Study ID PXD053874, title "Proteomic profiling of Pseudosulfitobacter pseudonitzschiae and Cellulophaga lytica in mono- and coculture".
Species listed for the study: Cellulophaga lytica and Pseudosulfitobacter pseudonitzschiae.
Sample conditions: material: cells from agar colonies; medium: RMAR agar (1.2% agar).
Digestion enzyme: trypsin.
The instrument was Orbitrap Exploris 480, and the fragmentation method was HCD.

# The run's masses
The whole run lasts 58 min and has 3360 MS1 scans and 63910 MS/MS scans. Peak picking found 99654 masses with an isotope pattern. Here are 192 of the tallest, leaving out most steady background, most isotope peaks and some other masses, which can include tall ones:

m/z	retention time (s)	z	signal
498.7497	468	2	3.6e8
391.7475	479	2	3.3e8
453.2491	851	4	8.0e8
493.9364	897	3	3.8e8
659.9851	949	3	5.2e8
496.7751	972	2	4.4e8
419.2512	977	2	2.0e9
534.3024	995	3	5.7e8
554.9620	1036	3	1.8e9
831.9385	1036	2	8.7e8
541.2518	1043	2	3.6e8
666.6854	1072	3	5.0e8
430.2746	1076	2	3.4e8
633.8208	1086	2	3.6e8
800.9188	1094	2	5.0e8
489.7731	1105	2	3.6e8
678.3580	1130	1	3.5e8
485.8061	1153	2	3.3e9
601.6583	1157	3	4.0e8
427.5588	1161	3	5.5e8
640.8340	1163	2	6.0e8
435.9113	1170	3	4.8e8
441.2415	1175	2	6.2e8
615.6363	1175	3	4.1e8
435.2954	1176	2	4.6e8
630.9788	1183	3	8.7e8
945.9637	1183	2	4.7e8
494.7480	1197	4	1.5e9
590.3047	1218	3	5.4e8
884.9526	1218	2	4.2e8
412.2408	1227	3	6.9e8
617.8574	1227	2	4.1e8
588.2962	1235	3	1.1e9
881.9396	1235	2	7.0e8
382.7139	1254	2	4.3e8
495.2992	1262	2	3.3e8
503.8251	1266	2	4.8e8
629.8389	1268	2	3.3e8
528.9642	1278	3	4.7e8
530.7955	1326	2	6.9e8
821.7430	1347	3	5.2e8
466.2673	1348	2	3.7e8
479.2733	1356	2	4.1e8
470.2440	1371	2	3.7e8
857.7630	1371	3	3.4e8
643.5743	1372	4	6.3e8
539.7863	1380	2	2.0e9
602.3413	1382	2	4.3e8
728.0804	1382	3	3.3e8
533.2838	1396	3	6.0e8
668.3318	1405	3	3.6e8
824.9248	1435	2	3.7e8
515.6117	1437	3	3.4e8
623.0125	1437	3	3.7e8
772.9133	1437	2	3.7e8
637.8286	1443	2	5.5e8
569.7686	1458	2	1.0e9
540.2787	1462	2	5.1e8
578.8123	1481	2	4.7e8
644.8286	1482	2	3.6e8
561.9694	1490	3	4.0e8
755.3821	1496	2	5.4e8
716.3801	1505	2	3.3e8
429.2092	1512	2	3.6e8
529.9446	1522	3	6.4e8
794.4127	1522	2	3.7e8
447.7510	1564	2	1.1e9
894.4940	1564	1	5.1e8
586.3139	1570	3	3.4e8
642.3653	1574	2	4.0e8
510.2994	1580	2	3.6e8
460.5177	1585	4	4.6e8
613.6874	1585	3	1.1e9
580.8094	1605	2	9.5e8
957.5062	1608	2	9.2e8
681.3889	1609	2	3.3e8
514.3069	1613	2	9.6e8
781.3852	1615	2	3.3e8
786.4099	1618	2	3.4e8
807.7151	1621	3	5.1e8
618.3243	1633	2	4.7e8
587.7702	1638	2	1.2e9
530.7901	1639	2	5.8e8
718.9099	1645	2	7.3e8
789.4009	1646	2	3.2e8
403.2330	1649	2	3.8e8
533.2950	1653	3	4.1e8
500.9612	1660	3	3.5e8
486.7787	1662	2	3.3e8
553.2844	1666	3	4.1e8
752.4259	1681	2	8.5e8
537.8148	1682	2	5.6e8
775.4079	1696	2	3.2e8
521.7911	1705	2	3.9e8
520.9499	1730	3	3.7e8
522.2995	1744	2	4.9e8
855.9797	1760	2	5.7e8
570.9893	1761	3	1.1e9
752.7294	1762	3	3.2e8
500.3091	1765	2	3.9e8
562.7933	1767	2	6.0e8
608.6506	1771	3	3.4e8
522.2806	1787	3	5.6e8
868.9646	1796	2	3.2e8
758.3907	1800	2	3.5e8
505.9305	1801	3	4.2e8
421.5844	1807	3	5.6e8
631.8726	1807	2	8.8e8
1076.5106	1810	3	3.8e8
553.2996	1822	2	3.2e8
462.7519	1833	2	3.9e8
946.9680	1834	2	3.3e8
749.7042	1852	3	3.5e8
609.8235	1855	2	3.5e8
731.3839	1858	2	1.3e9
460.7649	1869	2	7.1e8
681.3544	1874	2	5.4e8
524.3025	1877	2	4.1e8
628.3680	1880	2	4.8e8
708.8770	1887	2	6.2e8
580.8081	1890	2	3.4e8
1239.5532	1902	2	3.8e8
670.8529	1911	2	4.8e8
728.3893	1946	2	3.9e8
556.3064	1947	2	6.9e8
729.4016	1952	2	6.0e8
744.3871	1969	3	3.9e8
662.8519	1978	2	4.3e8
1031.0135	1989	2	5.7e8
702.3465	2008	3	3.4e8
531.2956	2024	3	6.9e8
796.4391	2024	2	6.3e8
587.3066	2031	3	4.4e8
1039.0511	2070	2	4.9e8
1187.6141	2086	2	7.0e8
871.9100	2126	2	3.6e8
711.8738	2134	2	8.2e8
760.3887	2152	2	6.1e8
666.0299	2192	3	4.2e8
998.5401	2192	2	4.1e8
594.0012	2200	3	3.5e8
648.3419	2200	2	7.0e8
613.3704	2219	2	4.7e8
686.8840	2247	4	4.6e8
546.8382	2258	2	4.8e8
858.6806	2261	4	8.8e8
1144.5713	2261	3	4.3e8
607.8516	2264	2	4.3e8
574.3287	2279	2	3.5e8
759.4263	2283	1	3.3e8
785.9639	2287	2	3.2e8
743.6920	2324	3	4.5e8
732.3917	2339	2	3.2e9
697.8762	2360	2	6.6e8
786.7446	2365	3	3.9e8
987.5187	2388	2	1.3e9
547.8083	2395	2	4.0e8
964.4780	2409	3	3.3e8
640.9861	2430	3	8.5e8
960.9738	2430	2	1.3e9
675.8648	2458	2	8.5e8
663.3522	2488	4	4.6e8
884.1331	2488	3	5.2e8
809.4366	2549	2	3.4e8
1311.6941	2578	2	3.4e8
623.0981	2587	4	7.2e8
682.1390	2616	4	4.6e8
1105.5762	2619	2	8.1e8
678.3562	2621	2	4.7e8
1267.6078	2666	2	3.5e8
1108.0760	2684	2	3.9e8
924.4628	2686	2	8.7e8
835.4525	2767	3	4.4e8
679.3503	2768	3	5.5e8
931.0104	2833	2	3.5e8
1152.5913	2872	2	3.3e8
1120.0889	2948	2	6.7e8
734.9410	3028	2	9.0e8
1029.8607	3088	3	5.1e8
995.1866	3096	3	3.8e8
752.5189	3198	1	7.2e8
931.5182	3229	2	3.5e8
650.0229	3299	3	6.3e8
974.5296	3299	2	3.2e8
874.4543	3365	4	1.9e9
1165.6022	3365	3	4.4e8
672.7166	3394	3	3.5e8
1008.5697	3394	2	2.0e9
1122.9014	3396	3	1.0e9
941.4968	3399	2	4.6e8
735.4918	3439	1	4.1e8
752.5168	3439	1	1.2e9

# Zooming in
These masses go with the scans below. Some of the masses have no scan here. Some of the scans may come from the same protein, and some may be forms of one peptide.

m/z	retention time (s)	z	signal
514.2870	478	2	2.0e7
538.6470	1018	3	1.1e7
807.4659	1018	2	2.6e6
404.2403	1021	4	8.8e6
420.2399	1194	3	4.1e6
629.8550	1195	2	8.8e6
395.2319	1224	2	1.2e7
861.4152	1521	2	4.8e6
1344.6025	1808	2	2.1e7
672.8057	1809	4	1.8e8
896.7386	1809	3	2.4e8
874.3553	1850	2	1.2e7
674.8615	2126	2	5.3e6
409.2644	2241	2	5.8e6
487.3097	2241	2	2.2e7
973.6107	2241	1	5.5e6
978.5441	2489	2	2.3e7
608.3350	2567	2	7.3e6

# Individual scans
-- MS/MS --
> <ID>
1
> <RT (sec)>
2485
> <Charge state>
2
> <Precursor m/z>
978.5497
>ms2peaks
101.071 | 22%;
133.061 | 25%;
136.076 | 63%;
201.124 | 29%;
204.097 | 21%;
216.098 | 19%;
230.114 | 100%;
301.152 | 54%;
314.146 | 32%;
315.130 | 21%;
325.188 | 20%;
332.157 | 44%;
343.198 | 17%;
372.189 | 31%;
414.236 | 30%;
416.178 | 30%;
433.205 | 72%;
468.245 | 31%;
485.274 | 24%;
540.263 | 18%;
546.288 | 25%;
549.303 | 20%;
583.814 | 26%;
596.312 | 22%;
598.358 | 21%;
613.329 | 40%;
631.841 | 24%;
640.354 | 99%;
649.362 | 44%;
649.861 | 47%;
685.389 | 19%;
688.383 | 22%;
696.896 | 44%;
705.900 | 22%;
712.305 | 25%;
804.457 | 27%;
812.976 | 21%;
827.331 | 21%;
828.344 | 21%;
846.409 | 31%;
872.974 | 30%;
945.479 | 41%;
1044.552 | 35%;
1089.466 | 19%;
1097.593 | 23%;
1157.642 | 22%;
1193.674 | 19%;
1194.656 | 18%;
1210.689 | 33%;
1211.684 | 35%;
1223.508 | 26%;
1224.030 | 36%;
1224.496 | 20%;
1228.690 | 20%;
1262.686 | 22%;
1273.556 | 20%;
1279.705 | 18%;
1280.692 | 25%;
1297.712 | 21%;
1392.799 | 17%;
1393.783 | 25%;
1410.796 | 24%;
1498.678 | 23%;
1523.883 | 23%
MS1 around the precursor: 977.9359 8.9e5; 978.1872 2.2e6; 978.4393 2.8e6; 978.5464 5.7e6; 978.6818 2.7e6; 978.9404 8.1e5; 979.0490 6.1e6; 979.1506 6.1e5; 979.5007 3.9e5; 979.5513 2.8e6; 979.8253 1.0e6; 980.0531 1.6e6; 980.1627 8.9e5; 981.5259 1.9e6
Assigned peaks: 133.06 (y1) | 204.10 (y2) | 332.16 (y3) | 433.21 (y4) | 546.29 (y5) | 216.10 (b2) | 372.19 (b4) | 485.27 (b5) | 613.33 (b6) | 1097.59 (b10) | 549.30 (b10++) | 1210.69 (b11) | 1297.71 (b12) | 649.36 (b12++) | 1410.80 (b13) | 705.90 (b13++) | 1523.88 (b14) | 812.98 (b15++) | 314.15 (y3-H2O) | 315.13 (y3-NH3) | 416.18 (y4-NH3) | 468.25 (b5-NH3) | 596.31 (b6-NH3) | 1279.71 (b12-H2O) | 1280.69 (b12-NH3) | 640.35 (b12-H2O++) | 1392.80 (b13-H2O) | 1393.78 (b13-NH3) | 696.90 (b13-H2O++) | 804.46 (b15-NH3++) | 101.07 (a1) | 201.12 (internal LS) | 230.11 (internal TQ) | 301.15 (internal TQA) | 325.19 (internal ITQ-H2O) | 343.20 (internal ITQ) | 414.24 (internal ITQA) | 649.86 (b12++ 13C) | 1211.68 (b11 13C)
Hits:
#1 QSGVLQKNELLSIITQAN, very likely, 90%

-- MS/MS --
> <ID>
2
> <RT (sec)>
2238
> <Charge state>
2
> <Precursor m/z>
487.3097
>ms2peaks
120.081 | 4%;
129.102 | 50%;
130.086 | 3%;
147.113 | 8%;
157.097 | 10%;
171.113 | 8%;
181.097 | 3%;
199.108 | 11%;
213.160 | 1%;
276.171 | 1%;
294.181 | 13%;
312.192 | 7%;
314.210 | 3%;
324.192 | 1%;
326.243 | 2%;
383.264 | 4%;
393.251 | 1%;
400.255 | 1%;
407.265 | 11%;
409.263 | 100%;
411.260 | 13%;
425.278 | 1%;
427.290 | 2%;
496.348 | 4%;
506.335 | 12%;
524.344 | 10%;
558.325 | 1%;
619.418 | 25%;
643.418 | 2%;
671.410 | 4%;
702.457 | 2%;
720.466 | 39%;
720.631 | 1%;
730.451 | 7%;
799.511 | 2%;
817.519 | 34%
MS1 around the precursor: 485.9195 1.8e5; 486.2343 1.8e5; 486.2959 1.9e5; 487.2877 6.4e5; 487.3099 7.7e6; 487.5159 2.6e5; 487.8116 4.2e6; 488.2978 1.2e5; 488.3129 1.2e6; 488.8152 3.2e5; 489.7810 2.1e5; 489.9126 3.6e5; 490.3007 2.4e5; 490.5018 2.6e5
Assigned peaks: 147.11 (y1) | 294.18 (y2) | 407.27 (y3) | 506.34 (y4) | 619.42 (y5) | 720.47 (y6) | 817.52 (y7) | 409.26 (y7++) | 157.10 (b2) | 130.09 (y1-NH3) | 276.17 (y2-H2O) | 702.46 (y6-H2O) | 799.51 (y7-H2O) | 400.26 (y7-H2O++) | 129.10 (a2) | 171.11 (internal PT-CO) | 181.10 (internal PT-H2O) | 199.11 (internal PT) | 213.16 (internal LV) | 312.19 (internal PTL) | 314.21 (internal TLV) | 326.24 (internal LVL) | 411.26 (internal VPTL) | 427.29 (internal TLVL) | 524.34 (internal PTLVL) | 671.41 (internal PTLVLF) | 120.08 (imm(F))
Hits:
#1 GVPTLVLFK, near certain, 99%

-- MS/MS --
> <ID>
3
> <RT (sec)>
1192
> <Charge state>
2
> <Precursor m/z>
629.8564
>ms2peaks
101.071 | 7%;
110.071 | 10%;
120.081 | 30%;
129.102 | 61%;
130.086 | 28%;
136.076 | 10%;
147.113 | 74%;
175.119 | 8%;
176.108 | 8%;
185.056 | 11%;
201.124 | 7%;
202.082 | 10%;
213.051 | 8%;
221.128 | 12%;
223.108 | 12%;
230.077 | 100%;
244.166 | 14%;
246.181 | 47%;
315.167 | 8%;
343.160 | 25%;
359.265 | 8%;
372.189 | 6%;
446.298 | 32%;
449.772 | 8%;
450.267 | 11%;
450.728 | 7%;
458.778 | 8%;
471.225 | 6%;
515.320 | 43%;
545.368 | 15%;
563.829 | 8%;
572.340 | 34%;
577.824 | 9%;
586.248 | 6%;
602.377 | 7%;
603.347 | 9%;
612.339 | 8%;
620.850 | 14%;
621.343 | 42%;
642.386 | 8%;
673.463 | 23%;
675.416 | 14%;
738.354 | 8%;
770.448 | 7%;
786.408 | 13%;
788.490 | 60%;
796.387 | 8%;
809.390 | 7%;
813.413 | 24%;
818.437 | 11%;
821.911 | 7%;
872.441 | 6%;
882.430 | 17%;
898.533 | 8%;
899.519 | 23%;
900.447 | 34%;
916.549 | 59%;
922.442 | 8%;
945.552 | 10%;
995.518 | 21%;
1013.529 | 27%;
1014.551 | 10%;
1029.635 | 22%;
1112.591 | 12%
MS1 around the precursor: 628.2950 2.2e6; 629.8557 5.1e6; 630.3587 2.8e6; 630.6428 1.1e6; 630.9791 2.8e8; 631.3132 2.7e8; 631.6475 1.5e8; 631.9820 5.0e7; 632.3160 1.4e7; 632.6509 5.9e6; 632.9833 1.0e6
Assigned peaks: 147.11 (y1) | 246.18 (y2) | 359.27 (y3) | 446.30 (y4) | 545.37 (y5) | 673.46 (y6) | 788.49 (y7) | 916.55 (y8) | 458.78 (y8++) | 1029.64 (y9) | 515.32 (y9++) | 572.34 (y10++) | 230.08 (b2) | 343.16 (b3) | 471.23 (b4) | 586.25 (b5) | 813.41 (b7) | 900.45 (b8) | 450.73 (b8++) | 1013.53 (b9) | 1112.59 (b10) | 129.10 (y1-H2O) | 130.09 (y1-NH3) | 898.53 (y8-H2O) | 899.52 (y8-NH3) | 449.77 (y8-H2O++) | 450.27 (y8-NH3++) | 563.83 (y10-NH3++) | 213.05 (b2-NH3) | 796.39 (b7-NH3) | 882.43 (b8-H2O) | 995.52 (b9-H2O) | 202.08 (a2) | 315.17 (a3) | 620.85 (precursor-H2O++) | 621.34 (precursor-NH3++) | 201.12 (internal SI) | 372.19 (internal QDK) | 101.07 (imm(Q))
Hits:
#1 DNLQDKVSIVK, near certain, 99%

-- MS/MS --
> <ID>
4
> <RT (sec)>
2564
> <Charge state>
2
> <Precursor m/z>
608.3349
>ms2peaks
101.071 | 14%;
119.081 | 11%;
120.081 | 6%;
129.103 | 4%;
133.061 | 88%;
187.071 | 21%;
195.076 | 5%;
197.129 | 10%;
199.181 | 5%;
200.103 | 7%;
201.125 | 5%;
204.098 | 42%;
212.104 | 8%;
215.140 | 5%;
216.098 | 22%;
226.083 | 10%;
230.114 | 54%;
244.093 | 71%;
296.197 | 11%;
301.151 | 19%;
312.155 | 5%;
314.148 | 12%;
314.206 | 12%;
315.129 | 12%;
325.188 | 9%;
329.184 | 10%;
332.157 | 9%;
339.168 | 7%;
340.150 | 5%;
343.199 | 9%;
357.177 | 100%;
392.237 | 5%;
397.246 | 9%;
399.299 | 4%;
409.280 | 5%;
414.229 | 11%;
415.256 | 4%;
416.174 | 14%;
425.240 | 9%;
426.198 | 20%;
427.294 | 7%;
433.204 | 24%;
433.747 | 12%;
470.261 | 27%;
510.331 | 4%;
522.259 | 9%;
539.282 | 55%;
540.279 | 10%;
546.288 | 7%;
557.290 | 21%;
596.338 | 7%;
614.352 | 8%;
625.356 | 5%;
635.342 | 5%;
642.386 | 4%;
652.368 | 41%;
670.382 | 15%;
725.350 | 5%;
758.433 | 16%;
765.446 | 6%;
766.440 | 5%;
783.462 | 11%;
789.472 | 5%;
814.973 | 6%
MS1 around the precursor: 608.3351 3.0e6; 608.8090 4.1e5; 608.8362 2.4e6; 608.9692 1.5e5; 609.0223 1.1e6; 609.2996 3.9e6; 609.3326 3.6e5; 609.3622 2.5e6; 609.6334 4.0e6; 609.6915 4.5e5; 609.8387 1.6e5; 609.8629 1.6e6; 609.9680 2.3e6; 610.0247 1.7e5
Against scan 1, the neutral mass is about 740.43 Da lighter. Shared peaks include that scan's y1, y2, y3, y4 and y5. Moved by the same mass: scan 1's b11 to 470.26 (b4 here), b12 to 557.29 (b5 here), b13 to 670.38 (b6 here), b14 to 783.46 (b7 here).
Assigned peaks: 133.06 (y1) | 204.10 (y2) | 332.16 (y3) | 433.20 (y4) | 546.29 (y5) | 244.09 (b2) | 357.18 (b3) | 470.26 (b4) | 557.29 (b5) | 670.38 (b6) | 783.46 (b7) | 187.07 (y2-NH3) | 314.15 (y3-H2O) | 315.13 (y3-NH3) | 416.17 (y4-NH3) | 226.08 (b2-H2O) | 339.17 (b3-H2O) | 340.15 (b3-NH3) | 539.28 (b5-H2O) | 652.37 (b6-H2O) | 765.45 (b7-H2O) | 766.44 (b7-NH3) | 216.10 (a2) | 329.18 (a3) | 642.39 (a6) | 197.13 (internal IT-H2O) | 200.10 (internal QA) | 201.13 (internal LS) | 212.10 (internal TQ-H2O) | 215.14 (internal IT) | 230.11 (internal TQ) | 296.20 (internal LLS-H2O) | 301.15 (internal TQA) | 314.21 (internal LLS) | 325.19 (internal ITQ-H2O) | 343.20 (internal ITQ) | 415.26 (internal SIIT) | 427.29 (internal LLSI) | 101.07 (imm(Q))
Hits:
#1 NELLSIITQAN, near certain, 99%

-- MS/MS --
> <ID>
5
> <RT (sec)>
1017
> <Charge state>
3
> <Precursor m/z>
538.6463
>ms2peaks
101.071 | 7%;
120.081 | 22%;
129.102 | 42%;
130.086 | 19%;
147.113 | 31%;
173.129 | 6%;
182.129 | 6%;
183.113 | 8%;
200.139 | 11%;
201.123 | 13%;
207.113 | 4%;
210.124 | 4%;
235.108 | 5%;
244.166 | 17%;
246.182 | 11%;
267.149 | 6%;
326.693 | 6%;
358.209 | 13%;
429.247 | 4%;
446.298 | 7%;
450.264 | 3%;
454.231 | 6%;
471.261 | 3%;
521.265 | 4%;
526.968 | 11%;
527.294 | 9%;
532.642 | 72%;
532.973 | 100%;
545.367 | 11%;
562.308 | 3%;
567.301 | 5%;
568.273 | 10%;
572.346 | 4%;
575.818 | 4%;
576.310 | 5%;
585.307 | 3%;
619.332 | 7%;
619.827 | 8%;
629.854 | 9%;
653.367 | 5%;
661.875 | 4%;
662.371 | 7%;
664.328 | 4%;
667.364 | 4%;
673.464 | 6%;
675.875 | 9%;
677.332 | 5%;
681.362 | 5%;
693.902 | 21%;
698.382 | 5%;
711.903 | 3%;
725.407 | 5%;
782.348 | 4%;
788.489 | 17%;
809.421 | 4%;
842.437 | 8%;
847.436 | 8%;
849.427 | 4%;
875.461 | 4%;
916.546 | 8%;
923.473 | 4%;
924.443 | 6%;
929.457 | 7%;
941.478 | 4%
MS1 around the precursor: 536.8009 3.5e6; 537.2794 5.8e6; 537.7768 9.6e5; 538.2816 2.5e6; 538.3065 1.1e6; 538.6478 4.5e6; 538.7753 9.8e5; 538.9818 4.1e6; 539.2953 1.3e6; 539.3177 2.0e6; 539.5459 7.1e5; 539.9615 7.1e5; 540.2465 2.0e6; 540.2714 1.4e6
Against scan 3, this peptide measures about 355.22 Da heavier. Recurring here: scan 3's y1, y2, y4, y5, y6, y7, y8 and y10++. Shifted by that mass: that scan's b2 to 585.31 (b5 here), b3 to 698.38 (b6 here), b5 to 941.48 (b8 here).
Assigned peaks: 147.11 (y1) | 246.18 (y2) | 446.30 (y4) | 545.37 (y5) | 673.46 (y6) | 788.49 (y7) | 916.55 (y8) | 572.35 (y10++) | 629.85 (y11++) | 693.90 (y12++) | 471.26 (b4) | 585.31 (b5) | 698.38 (b6) | 941.48 (b8) | 129.10 (y1-H2O) | 130.09 (y1-NH3) | 450.26 (y8-NH3++) | 210.12 (b2-H2O) | 454.23 (b4-NH3) | 568.27 (b5-NH3) | 681.36 (b6-NH3) | 809.42 (b7-NH3) | 923.47 (b8-H2O) | 924.44 (b8-NH3) | 575.82 (b10-H2O++) | 576.31 (b10-NH3++) | 619.33 (b11-H2O++) | 619.83 (b11-NH3++) | 675.88 (b12-H2O++) | 725.41 (b13-H2O++) | 101.07 (a1) | 200.14 (a2) | 532.64 (precursor-H2O+++) | 532.97 (precursor-NH3+++) | 173.13 (internal SI-CO) | 183.11 (internal SI-H2O) | 201.12 (internal SI)
Hits:
#1 QVKDNLQDKVSIVK, near certain, 99%

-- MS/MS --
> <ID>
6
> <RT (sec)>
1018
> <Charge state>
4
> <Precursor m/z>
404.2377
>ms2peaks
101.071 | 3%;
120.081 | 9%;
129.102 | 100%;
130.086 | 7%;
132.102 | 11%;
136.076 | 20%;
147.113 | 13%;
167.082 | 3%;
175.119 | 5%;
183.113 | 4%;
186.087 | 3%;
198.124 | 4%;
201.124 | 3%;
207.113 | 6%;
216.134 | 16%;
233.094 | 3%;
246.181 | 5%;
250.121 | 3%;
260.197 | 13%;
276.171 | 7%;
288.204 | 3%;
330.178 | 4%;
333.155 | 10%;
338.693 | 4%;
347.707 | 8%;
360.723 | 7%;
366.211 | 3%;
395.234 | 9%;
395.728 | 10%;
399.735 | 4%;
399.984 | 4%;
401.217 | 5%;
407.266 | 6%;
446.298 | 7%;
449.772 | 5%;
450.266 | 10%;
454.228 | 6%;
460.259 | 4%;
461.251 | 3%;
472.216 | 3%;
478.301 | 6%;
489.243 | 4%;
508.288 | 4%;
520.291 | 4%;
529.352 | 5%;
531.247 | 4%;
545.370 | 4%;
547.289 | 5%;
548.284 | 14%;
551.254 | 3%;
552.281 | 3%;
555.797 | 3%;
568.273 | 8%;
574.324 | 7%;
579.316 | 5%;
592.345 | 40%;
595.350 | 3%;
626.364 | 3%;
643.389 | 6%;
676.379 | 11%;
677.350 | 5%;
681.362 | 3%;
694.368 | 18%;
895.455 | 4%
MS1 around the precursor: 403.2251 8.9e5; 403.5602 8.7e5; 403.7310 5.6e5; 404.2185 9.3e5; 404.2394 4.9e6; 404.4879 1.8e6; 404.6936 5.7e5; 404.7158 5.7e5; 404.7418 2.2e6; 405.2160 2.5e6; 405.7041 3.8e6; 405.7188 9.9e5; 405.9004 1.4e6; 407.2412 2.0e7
Same neutral mass as scan 5, at another charge and at about the same time. Shared peaks include that scan's y1, y2, y4 and y5.
Assigned peaks: 147.11 (y1) | 246.18 (y2) | 446.30 (y4) | 545.37 (y5) | 129.10 (y1-H2O) | 130.09 (y1-NH3) | 449.77 (y8-H2O++) | 450.27 (y8-NH3++) | 454.23 (b4-NH3) | 568.27 (b5-NH3) | 681.36 (b6-NH3) | 101.07 (a1) | 399.74 (precursor-H2O++++) | 399.98 (precursor-NH3++++)
Hits:
#1 QVKDNLQDKVSIVK, very likely, 90%

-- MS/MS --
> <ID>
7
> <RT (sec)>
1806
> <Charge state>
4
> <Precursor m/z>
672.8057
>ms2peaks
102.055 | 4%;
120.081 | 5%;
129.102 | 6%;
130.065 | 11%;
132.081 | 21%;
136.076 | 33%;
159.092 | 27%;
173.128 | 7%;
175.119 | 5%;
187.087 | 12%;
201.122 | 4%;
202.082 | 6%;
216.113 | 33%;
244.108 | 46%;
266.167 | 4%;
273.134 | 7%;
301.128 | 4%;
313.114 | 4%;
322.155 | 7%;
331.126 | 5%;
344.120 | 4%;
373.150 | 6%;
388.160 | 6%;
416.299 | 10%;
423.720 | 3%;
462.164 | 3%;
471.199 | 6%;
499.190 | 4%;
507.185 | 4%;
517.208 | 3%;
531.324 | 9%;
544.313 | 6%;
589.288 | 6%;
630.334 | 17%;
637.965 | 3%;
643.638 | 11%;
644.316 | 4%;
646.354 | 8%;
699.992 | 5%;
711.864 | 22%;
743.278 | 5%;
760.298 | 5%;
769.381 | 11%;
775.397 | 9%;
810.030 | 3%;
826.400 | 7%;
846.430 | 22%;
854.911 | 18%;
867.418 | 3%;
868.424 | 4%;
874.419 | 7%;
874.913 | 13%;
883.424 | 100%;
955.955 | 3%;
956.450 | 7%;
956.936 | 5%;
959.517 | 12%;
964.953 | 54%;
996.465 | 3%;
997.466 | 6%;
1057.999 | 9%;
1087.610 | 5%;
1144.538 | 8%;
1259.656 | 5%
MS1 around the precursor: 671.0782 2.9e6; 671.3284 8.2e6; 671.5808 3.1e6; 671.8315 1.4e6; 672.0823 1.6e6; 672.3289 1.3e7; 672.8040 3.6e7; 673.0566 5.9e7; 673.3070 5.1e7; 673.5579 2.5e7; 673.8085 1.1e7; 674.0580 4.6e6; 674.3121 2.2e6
Assigned peaks: 175.12 (y1) | 416.30 (y3) | 531.32 (y4) | 266.17 (y4++) | 646.35 (y5) | 775.40 (y6) | 846.43 (y7) | 423.72 (y7++) | 959.52 (y8) | 1087.61 (y9) | 544.31 (y9++) | 1259.66 (y11) | 630.33 (y11++) | 711.86 (y12++) | 769.38 (y13++) | 826.40 (y14++) | 854.91 (y15++) | 883.42 (y16++) | 589.29 (y16+++) | 964.95 (y17++) | 643.64 (y17+++) | 1058.00 (y18++) | 244.11 (b2) | 373.15 (b3) | 760.30 (b6) | 874.42 (y16-H2O++) | 874.91 (y16-NH3++) | 955.96 (y17-H2O++) | 956.45 (y17-NH3++) | 743.28 (b6-NH3) | 216.11 (a2) | 202.08 (internal SN) | 273.13 (internal NW-CO) | 301.13 (internal NW) | 313.11 (internal ESN-H2O) | 331.13 (internal ESN) | 344.12 (internal GGND) | 388.16 (internal SNW) | 517.21 (internal WESN) | 102.06 (imm(E)) | 136.08 (imm(Y)) | 159.09 (imm(W))
Hits:
#1 GWESNWYGGNDYGDKLAEDDKIR, near certain, 99%

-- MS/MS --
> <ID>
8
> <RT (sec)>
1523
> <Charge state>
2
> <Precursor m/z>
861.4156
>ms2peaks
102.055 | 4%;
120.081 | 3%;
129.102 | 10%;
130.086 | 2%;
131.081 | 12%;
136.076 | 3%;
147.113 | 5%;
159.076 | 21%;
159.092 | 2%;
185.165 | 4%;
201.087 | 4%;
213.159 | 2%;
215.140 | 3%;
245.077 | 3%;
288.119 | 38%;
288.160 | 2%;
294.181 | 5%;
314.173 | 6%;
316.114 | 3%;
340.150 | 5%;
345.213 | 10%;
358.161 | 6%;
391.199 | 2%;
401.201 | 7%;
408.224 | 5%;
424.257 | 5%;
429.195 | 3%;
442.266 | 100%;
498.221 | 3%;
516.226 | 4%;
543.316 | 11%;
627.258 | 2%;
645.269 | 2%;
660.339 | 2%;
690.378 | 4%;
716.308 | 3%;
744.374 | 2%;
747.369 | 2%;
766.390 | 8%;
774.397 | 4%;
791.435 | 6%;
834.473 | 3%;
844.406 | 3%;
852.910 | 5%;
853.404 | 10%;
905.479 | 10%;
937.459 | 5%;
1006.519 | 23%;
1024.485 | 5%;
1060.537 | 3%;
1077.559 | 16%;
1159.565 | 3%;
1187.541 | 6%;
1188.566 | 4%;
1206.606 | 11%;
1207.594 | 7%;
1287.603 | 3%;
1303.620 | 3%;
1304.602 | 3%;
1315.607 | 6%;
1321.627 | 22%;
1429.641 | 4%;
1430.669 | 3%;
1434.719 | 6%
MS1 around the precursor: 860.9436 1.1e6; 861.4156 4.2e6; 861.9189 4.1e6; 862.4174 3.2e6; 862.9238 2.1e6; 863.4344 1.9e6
Assigned peaks: 147.11 (y1) | 345.21 (y3) | 442.27 (y4) | 543.32 (y5) | 690.38 (y6) | 791.44 (y7) | 905.48 (y8) | 1006.52 (y9) | 1077.56 (y10) | 1206.61 (y11) | 1321.63 (y12) | 1434.72 (y13) | 159.08 (b2) | 288.12 (b3) | 401.20 (b4) | 516.23 (b5) | 645.27 (b6) | 716.31 (b7) | 129.10 (y1-H2O) | 130.09 (y1-NH3) | 424.26 (y4-H2O) | 774.40 (y7-NH3) | 1060.54 (y10-NH3) | 1303.62 (y12-H2O) | 1304.60 (y12-NH3) | 498.22 (b5-H2O) | 627.26 (b6-H2O) | 131.08 (a2) | 852.91 (precursor-NH3++) | 201.09 (internal AE) | 245.08 (internal DE) | 314.17 (internal AEL) | 316.11 (internal DEA) | 340.15 (internal ELD-H2O) | 358.16 (internal ELD) | 429.20 (internal AELD) | 102.06 (imm(E)) | 120.08 (imm(F))
Hits:
#1 SAELDEATNTFTPPTK, near certain, 99%

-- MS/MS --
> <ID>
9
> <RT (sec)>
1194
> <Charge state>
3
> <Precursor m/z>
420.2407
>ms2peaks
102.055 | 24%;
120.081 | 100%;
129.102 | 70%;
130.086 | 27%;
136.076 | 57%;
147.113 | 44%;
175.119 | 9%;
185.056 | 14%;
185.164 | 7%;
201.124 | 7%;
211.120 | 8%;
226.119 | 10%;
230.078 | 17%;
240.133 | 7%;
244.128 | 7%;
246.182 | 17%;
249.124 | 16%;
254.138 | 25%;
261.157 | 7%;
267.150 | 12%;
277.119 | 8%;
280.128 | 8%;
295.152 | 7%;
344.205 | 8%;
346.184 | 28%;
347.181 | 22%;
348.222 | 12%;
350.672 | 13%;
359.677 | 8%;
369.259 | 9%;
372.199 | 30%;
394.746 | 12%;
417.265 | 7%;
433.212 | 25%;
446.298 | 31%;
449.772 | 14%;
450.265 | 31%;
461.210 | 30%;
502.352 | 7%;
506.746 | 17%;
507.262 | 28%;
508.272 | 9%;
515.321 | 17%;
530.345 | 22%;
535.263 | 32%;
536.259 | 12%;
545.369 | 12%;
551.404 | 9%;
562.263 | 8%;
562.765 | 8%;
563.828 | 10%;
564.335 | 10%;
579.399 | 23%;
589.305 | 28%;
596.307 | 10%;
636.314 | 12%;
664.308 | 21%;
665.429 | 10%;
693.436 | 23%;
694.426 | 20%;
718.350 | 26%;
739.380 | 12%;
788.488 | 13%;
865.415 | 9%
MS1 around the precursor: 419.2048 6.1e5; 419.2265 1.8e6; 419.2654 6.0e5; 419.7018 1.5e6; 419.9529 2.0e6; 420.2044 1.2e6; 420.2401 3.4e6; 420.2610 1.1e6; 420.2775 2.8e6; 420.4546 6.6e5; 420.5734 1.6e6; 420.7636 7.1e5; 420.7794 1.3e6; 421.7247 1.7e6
The same neutral mass as scan 3, in a different charge state and at about the same time. The peaks in common include that scan's b2, y1, y2, y4, y5, y7 and y9++.
Assigned peaks: 147.11 (y1) | 246.18 (y2) | 446.30 (y4) | 545.37 (y5) | 788.49 (y7) | 394.75 (y7++) | 515.32 (y9++) | 230.08 (b2) | 507.26 (b9++) | 129.10 (y1-H2O) | 130.09 (y1-NH3) | 449.77 (y8-H2O++) | 450.27 (y8-NH3++) | 563.83 (y10-NH3++) | 564.34 (y10-NH3++ 13C)
Hits:
#1 DNLQDKVSIVK, near certain, 99%
Likely interfering peptide: ARSGYEFFEKDGNR (4+, m/z 419.70): 175.12 (y1) | 346.18 (y3) | 372.20 (b4) | 461.21 (y4) | 535.26 (b5) | 589.31 (y5) | 664.31 (b6) | 718.35 (y6) | 865.42 (y7)

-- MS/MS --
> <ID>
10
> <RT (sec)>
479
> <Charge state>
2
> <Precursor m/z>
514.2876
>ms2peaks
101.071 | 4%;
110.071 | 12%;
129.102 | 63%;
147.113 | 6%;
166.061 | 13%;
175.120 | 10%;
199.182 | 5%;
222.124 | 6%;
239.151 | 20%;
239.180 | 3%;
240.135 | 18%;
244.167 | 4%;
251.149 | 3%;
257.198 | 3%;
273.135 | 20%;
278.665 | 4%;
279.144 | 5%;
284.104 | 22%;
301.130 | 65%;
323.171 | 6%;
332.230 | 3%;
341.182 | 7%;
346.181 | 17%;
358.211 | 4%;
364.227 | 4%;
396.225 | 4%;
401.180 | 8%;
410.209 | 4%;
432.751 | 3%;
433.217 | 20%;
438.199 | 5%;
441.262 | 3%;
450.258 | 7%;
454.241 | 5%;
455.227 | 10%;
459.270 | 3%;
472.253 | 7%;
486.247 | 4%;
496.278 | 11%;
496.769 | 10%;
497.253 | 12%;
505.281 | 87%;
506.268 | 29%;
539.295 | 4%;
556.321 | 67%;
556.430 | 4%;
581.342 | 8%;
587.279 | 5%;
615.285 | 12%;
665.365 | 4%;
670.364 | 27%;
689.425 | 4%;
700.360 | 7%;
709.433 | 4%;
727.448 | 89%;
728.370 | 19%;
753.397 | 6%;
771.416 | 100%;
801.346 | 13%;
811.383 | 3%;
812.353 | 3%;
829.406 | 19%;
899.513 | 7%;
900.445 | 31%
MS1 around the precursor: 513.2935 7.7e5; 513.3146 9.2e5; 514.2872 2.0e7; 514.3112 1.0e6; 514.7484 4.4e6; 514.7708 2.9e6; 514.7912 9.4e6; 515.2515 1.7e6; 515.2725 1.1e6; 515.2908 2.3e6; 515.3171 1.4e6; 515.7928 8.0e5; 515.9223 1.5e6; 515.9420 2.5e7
Assigned peaks: 175.12 (y1) | 346.18 (y3) | 459.27 (y4) | 556.32 (y5) | 278.67 (y5++) | 670.36 (y6) | 771.42 (y7) | 899.51 (y8) | 450.26 (y8++) | 358.21 (b3) | 472.25 (b4) | 441.26 (y4-H2O) | 539.30 (y5-NH3) | 753.40 (y7-H2O) | 239.15 (b2-H2O) | 240.14 (b2-NH3) | 341.18 (b3-NH3) | 454.24 (b4-H2O) | 455.23 (b4-NH3) | 665.37 (b6-NH3) | 101.07 (a1) | 505.28 (precursor-H2O++)
Hits:
#1 QKTNPIGNR, near certain, 99%

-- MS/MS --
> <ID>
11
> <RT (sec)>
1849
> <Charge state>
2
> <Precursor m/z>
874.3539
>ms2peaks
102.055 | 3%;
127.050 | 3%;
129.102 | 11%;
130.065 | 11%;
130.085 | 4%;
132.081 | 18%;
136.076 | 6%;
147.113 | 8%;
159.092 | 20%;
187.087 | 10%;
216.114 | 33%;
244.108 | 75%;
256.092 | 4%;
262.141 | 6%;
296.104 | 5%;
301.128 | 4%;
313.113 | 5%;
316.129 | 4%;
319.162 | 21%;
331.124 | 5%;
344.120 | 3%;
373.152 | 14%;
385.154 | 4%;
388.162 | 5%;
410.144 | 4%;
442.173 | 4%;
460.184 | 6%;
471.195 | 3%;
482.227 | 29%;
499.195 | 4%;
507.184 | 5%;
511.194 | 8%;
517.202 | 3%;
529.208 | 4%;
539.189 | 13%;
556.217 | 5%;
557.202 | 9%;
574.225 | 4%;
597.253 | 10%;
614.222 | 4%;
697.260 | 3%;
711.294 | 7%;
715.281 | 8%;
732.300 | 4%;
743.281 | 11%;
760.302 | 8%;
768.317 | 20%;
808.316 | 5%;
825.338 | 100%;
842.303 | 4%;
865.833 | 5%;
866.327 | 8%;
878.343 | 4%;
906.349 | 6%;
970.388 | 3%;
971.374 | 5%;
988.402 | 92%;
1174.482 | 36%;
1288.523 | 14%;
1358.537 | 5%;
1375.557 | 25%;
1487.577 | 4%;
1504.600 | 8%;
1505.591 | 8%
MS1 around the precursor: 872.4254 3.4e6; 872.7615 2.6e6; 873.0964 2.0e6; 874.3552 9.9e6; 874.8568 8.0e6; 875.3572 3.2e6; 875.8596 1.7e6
Against scan 7, this peptide measures about 940.50 Da lighter. The peaks in common include scan 7's b2, b3 and b6. Shifted by that mass: scan 7's y9 to 147.11 (y1 here), y11 to 319.16 (y3 here).
Assigned peaks: 147.11 (y1) | 262.14 (y2) | 319.16 (y3) | 482.23 (y4) | 597.25 (y5) | 711.29 (y6) | 768.32 (y7) | 825.34 (y8) | 988.40 (y9) | 1174.48 (y10) | 1288.52 (y11) | 1375.56 (y12) | 1504.60 (y13) | 244.11 (b2) | 373.15 (b3) | 460.18 (b4) | 574.23 (b5) | 760.30 (b6) | 129.10 (y1-H2O) | 130.09 (y1-NH3) | 808.32 (y8-NH3) | 970.39 (y9-H2O) | 971.37 (y9-NH3) | 1358.54 (y12-NH3) | 1487.58 (y13-NH3) | 442.17 (b4-H2O) | 556.22 (b5-H2O) | 557.20 (b5-NH3) | 743.28 (b6-NH3) | 906.35 (b7-NH3) | 216.11 (a2) | 865.83 (precursor-NH3++) | 301.13 (internal NW) | 313.11 (internal ESN-H2O) | 316.13 (internal WE) | 331.12 (internal ESN) | 344.12 (internal GGND) | 388.16 (internal SNW) | 517.20 (internal WESN) | 102.06 (imm(E)) | 136.08 (imm(Y)) | 159.09 (imm(W)) | 866.33 (precursor-NH3++ 13C) | 1505.59 (y13 13C)
Hits:
#1 GWESNWYGGNDYGDK, near certain, 99%

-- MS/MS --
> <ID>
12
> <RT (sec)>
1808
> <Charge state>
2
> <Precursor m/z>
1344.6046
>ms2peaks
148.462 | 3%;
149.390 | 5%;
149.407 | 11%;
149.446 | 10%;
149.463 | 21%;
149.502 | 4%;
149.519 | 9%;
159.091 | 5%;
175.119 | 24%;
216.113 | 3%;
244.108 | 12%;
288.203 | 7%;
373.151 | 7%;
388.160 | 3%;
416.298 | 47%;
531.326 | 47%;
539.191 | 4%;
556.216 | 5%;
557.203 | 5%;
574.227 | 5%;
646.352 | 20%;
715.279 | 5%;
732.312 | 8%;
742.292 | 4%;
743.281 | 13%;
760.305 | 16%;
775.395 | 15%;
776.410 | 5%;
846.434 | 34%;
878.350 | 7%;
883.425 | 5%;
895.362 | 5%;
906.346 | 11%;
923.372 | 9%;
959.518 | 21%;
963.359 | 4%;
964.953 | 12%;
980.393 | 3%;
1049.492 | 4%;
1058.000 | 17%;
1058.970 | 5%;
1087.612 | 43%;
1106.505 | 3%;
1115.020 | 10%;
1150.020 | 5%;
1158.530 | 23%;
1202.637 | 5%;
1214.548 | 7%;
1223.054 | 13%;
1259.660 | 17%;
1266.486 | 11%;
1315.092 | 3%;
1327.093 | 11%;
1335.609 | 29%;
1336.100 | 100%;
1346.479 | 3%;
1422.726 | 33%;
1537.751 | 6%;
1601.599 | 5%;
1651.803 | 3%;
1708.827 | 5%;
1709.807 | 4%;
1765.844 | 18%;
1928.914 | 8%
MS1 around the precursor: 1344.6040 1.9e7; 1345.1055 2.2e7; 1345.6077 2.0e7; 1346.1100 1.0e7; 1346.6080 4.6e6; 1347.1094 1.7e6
Same neutral mass as scan 7, at another charge and at about the same time. Shared peaks include scan 7's y6, y7, y8, y9, y11, y16++, y17++ and y18++.
Assigned peaks: 175.12 (y1) | 288.20 (y2) | 416.30 (y3) | 531.33 (y4) | 646.35 (y5) | 775.40 (y6) | 846.43 (y7) | 959.52 (y8) | 1087.61 (y9) | 1202.64 (y10) | 1259.66 (y11) | 1422.73 (y12) | 1537.75 (y13) | 1651.80 (y14) | 1708.83 (y15) | 1765.84 (y16) | 883.43 (y16++) | 1928.91 (y17) | 964.95 (y17++) | 1058.00 (y18++) | 1115.02 (y19++) | 1158.53 (y20++) | 1223.05 (y21++) | 244.11 (b2) | 373.15 (b3) | 574.23 (b5) | 760.31 (b6) | 923.37 (b7) | 980.39 (b8) | 1266.49 (b11) | 1601.60 (b14) | 1049.49 (y18-NH3++) | 1106.51 (y19-NH3++) | 1150.02 (y20-NH3++) | 1214.55 (y21-NH3++) | 556.22 (b5-H2O) | 557.20 (b5-NH3) | 742.29 (b6-H2O) | 743.28 (b6-NH3) | 906.35 (b7-NH3) | 963.36 (b8-NH3) | 216.11 (a2) | 732.31 (a6) | 1335.61 (precursor-H2O++) | 1336.10 (precursor-NH3++) | 388.16 (internal SNW) | 159.09 (imm(W))
Hits:
#1 GWESNWYGGNDYGDKLAEDDKIR, near certain, 99%

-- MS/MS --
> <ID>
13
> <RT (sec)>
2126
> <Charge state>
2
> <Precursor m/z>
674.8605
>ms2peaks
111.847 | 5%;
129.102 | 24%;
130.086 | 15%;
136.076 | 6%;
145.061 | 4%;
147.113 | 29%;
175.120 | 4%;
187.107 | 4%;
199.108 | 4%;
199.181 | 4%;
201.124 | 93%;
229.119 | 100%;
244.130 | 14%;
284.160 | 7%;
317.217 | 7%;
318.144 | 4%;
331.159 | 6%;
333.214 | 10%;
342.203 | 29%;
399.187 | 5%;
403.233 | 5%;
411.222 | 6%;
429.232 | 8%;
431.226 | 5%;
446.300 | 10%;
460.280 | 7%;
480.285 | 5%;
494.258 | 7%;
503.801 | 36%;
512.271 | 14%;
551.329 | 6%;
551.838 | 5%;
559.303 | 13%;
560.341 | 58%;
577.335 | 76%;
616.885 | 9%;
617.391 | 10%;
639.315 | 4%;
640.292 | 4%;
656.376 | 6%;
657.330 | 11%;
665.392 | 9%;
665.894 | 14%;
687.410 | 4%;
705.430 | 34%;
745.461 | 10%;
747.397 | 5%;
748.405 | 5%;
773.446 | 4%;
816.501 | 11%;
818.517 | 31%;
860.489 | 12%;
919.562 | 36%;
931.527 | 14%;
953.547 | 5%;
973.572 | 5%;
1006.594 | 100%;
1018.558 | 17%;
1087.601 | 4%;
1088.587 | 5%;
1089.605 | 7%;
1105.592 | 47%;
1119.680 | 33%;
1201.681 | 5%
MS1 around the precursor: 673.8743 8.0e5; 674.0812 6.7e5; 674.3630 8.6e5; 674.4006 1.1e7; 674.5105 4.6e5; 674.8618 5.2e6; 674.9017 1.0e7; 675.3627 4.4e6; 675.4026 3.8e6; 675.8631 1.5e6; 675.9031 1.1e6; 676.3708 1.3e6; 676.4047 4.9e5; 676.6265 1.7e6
Assigned peaks: 147.11 (y1) | 333.21 (y3) | 446.30 (y4) | 745.46 (y6) | 816.50 (y7) | 931.53 (y8) | 1018.56 (y9) | 1105.59 (y10) | 145.06 (b2) | 244.13 (b3) | 331.16 (b4) | 129.10 (y1-H2O) | 130.09 (y1-NH3)
Hits:
#1 SGVSSDAWLLSVK, near certain, 99%
Likely interfering peptide: DLLSTLKPYGIK (2+, m/z 674.40): 229.12 (b2) | 317.22 (y3) | 342.20 (b3) | 429.23 (b4) | 480.29 (y4) | 577.34 (y5) | 705.43 (y6) | 818.52 (y7) | 919.56 (y8) | 1006.59 (y9) | 1119.68 (y10) | 1201.68 (b11)

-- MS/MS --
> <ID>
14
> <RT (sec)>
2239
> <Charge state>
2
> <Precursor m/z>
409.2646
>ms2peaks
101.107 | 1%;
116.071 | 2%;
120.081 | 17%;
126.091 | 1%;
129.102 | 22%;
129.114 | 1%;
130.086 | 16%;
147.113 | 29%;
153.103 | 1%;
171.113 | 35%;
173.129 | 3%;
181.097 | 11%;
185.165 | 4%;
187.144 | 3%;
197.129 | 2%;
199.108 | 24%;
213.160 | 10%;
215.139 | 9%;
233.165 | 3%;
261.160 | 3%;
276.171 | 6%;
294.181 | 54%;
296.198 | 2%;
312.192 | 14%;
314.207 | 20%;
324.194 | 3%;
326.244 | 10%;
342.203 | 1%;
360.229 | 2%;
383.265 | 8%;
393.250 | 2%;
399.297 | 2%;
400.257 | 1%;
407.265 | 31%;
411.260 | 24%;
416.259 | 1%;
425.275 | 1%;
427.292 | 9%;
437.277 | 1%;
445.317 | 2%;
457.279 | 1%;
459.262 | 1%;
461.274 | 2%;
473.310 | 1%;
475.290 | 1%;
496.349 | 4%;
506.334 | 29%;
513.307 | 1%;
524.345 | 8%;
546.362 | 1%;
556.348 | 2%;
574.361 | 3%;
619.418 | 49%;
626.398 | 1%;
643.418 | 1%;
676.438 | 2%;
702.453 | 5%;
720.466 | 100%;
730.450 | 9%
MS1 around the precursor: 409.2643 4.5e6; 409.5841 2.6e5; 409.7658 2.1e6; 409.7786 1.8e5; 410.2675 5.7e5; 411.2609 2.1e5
Against scan 2, the neutral mass is about 156.09 Da lighter. The two peak together, so the shorter may have broken off the longer in the ion source. The peaks in common include scan 2's y1, y2, y3, y4, y5 and y6.
Assigned peaks: 147.11 (y1) | 294.18 (y2) | 407.27 (y3) | 506.33 (y4) | 619.42 (y5) | 720.47 (y6) | 199.11 (b2) | 312.19 (b3) | 411.26 (b4) | 524.35 (b5) | 129.10 (y1-H2O) | 130.09 (y1-NH3) | 276.17 (y2-H2O) | 702.45 (y6-H2O) | 181.10 (b2-H2O) | 393.25 (b4-H2O) | 171.11 (a2) | 383.27 (a4) | 496.35 (a5) | 400.26 (precursor-H2O++) | 185.17 (internal LV-CO) | 187.14 (internal TL-CO) | 197.13 (internal TL-H2O) | 213.16 (internal LV) | 215.14 (internal TL) | 233.17 (internal LF-CO) | 261.16 (internal LF) | 296.20 (internal TLV-H2O) | 314.21 (internal TLV) | 326.24 (internal LVL) | 360.23 (internal VLF) | 427.29 (internal TLVL) | 473.31 (internal LVLF) | 101.11 (imm(K)) | 120.08 (imm(F))
Hits:
#1 PTLVLFK, near certain, 99%

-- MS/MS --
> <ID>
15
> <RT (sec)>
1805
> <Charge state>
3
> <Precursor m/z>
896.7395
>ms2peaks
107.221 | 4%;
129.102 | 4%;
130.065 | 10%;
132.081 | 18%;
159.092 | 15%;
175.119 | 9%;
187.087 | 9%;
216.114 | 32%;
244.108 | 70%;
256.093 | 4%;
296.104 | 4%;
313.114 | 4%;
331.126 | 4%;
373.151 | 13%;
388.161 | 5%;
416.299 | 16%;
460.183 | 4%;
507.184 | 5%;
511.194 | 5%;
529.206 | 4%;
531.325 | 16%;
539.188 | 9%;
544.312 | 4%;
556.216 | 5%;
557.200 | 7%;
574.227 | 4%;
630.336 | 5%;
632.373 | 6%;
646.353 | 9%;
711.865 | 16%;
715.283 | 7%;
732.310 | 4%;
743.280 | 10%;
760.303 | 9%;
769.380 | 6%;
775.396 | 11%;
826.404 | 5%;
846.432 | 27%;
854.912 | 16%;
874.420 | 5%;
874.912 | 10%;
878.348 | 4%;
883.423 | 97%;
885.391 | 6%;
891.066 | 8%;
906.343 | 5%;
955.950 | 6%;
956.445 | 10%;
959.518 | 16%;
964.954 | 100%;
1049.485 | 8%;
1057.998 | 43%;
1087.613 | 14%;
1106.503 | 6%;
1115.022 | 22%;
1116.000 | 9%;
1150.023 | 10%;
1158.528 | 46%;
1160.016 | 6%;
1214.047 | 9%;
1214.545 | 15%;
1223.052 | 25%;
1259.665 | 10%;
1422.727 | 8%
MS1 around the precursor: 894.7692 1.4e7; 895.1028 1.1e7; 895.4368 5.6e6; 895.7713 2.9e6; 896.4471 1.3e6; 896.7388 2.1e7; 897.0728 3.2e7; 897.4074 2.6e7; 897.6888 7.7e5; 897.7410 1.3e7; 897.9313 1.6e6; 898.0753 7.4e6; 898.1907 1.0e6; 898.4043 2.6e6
The same neutral mass as scan 12, at another charge and at about the same time. The peaks in common include scan 12's y11, y12, y16++, y17++, y18++, y19++, y20++ and y21++.
Assigned peaks: 175.12 (y1) | 416.30 (y3) | 531.33 (y4) | 646.35 (y5) | 775.40 (y6) | 846.43 (y7) | 959.52 (y8) | 1087.61 (y9) | 544.31 (y9++) | 1259.67 (y11) | 630.34 (y11++) | 1422.73 (y12) | 711.87 (y12++) | 769.38 (y13++) | 826.40 (y14++) | 854.91 (y15++) | 883.42 (y16++) | 964.95 (y17++) | 1058.00 (y18++) | 1115.02 (y19++) | 1158.53 (y20++) | 1223.05 (y21++) | 244.11 (b2) | 373.15 (b3) | 460.18 (b4) | 574.23 (b5) | 760.30 (b6) | 874.42 (y16-H2O++) | 874.91 (y16-NH3++) | 955.95 (y17-H2O++) | 956.45 (y17-NH3++) | 1049.49 (y18-NH3++) | 1106.50 (y19-NH3++) | 1150.02 (y20-NH3++) | 1214.05 (y21-H2O++) | 1214.55 (y21-NH3++) | 556.22 (b5-H2O) | 557.20 (b5-NH3) | 743.28 (b6-NH3) | 906.34 (b7-NH3) | 216.11 (a2) | 732.31 (a6) | 891.07 (precursor-NH3+++) | 313.11 (internal ESN-H2O) | 331.13 (internal ESN) | 388.16 (internal SNW) | 159.09 (imm(W))
Hits:
#1 GWESNWYGGNDYGDKLAEDDKIR, near certain, 99%

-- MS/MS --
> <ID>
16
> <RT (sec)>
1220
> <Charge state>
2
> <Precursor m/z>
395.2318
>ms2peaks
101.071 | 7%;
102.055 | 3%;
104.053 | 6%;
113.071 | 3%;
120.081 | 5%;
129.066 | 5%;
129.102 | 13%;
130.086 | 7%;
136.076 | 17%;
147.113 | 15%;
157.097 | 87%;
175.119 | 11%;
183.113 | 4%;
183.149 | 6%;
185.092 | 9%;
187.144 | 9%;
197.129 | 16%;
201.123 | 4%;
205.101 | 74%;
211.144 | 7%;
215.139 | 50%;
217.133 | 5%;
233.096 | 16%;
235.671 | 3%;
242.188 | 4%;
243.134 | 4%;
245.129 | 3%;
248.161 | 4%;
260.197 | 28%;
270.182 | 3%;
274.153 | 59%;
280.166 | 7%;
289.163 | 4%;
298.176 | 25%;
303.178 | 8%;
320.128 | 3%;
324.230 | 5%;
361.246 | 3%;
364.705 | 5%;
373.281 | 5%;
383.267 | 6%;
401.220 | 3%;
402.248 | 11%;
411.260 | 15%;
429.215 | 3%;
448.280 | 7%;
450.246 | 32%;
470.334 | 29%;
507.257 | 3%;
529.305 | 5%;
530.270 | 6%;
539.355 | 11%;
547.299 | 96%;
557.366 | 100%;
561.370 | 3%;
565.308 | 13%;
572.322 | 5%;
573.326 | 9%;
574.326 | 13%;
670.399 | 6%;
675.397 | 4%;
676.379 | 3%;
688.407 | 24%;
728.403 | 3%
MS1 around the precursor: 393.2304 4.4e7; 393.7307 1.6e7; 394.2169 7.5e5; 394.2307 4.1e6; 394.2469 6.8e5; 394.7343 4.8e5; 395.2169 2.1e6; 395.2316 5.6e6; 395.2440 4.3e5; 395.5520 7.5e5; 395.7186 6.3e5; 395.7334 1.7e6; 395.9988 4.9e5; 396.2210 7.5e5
Assigned peaks: 147.11 (y1) | 260.20 (y2) | 373.28 (y3) | 470.33 (y4) | 235.67 (y4++) | 557.37 (y5) | 688.41 (y6) | 233.10 (b2) | 320.13 (b3) | 530.27 (b5) | 129.10 (y1-H2O) | 130.09 (y1-NH3) | 242.19 (y2-H2O) | 539.36 (y5-H2O) | 270.18 (y5-H2O++) | 670.40 (y6-H2O) | 205.10 (a2) | 280.17 (internal SPI-H2O) | 298.18 (internal SPI) | 324.23 (internal PIL) | 411.26 (internal SPIL) | 429.22 (internal MSPI) | 104.05 (imm(M))
Hits:
#1 TMSPILK, near certain, 99%

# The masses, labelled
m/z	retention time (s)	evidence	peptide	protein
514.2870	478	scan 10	QKTNPIGNR	rpsC
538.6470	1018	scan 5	QVKDNLQDKVSIVK	Thioredoxin (F0REI9)
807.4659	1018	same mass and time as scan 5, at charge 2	QVKDNLQDKVSIVK	Thioredoxin (F0REI9)
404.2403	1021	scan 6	QVKDNLQDKVSIVK	Thioredoxin (F0REI9)
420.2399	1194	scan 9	DNLQDKVSIVK	Thioredoxin (F0REI9)
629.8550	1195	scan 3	DNLQDKVSIVK	Thioredoxin (F0REI9)
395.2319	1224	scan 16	TMSPILK	Thioredoxin (F0REI9)
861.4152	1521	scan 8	SAELDEATNTFTPPTK	Sporulation domain-containing protein (F0RHY8)
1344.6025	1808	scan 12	GWESNWYGGNDYGDKLAEDDKIR	rpsC
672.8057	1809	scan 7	GWESNWYGGNDYGDKLAEDDKIR	rpsC
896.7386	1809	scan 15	GWESNWYGGNDYGDKLAEDDKIR	rpsC
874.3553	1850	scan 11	GWESNWYGGNDYGDK	rpsC
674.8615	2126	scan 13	SGVSSDAWLLSVK	Sporulation domain-containing protein (F0RHY8)
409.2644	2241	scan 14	PTLVLFK	Thioredoxin (F0REI9)
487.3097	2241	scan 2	GVPTLVLFK	Thioredoxin (F0REI9)
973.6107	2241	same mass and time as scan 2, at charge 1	GVPTLVLFK	Thioredoxin (F0REI9)
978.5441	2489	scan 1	QSGVLQKNELLSIITQAN	Thioredoxin (F0REI9)
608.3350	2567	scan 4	NELLSIITQAN	Thioredoxin (F0REI9)

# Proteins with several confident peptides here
- Scans 1, 2, 3, 4, 5, 6, 9, 14 and 16: 7 peptides of Thioredoxin (Celly_3187, F0REI9). These scans cover residues 28-48, 65-73 and 81-98 of its 98 residues.
- Scans 7, 10, 11, 12 and 15: 3 peptides of Small ribosomal subunit protein uS3 (rpsC, F0REZ8). These scans cover residues 3-11 and 17-39 of its 238 residues.
- Scans 8 and 13: 2 peptides of Sporulation domain-containing protein (Celly_1425, F0RHY8). These scans cover residues 31-46 and 303-315 of its 315 residues.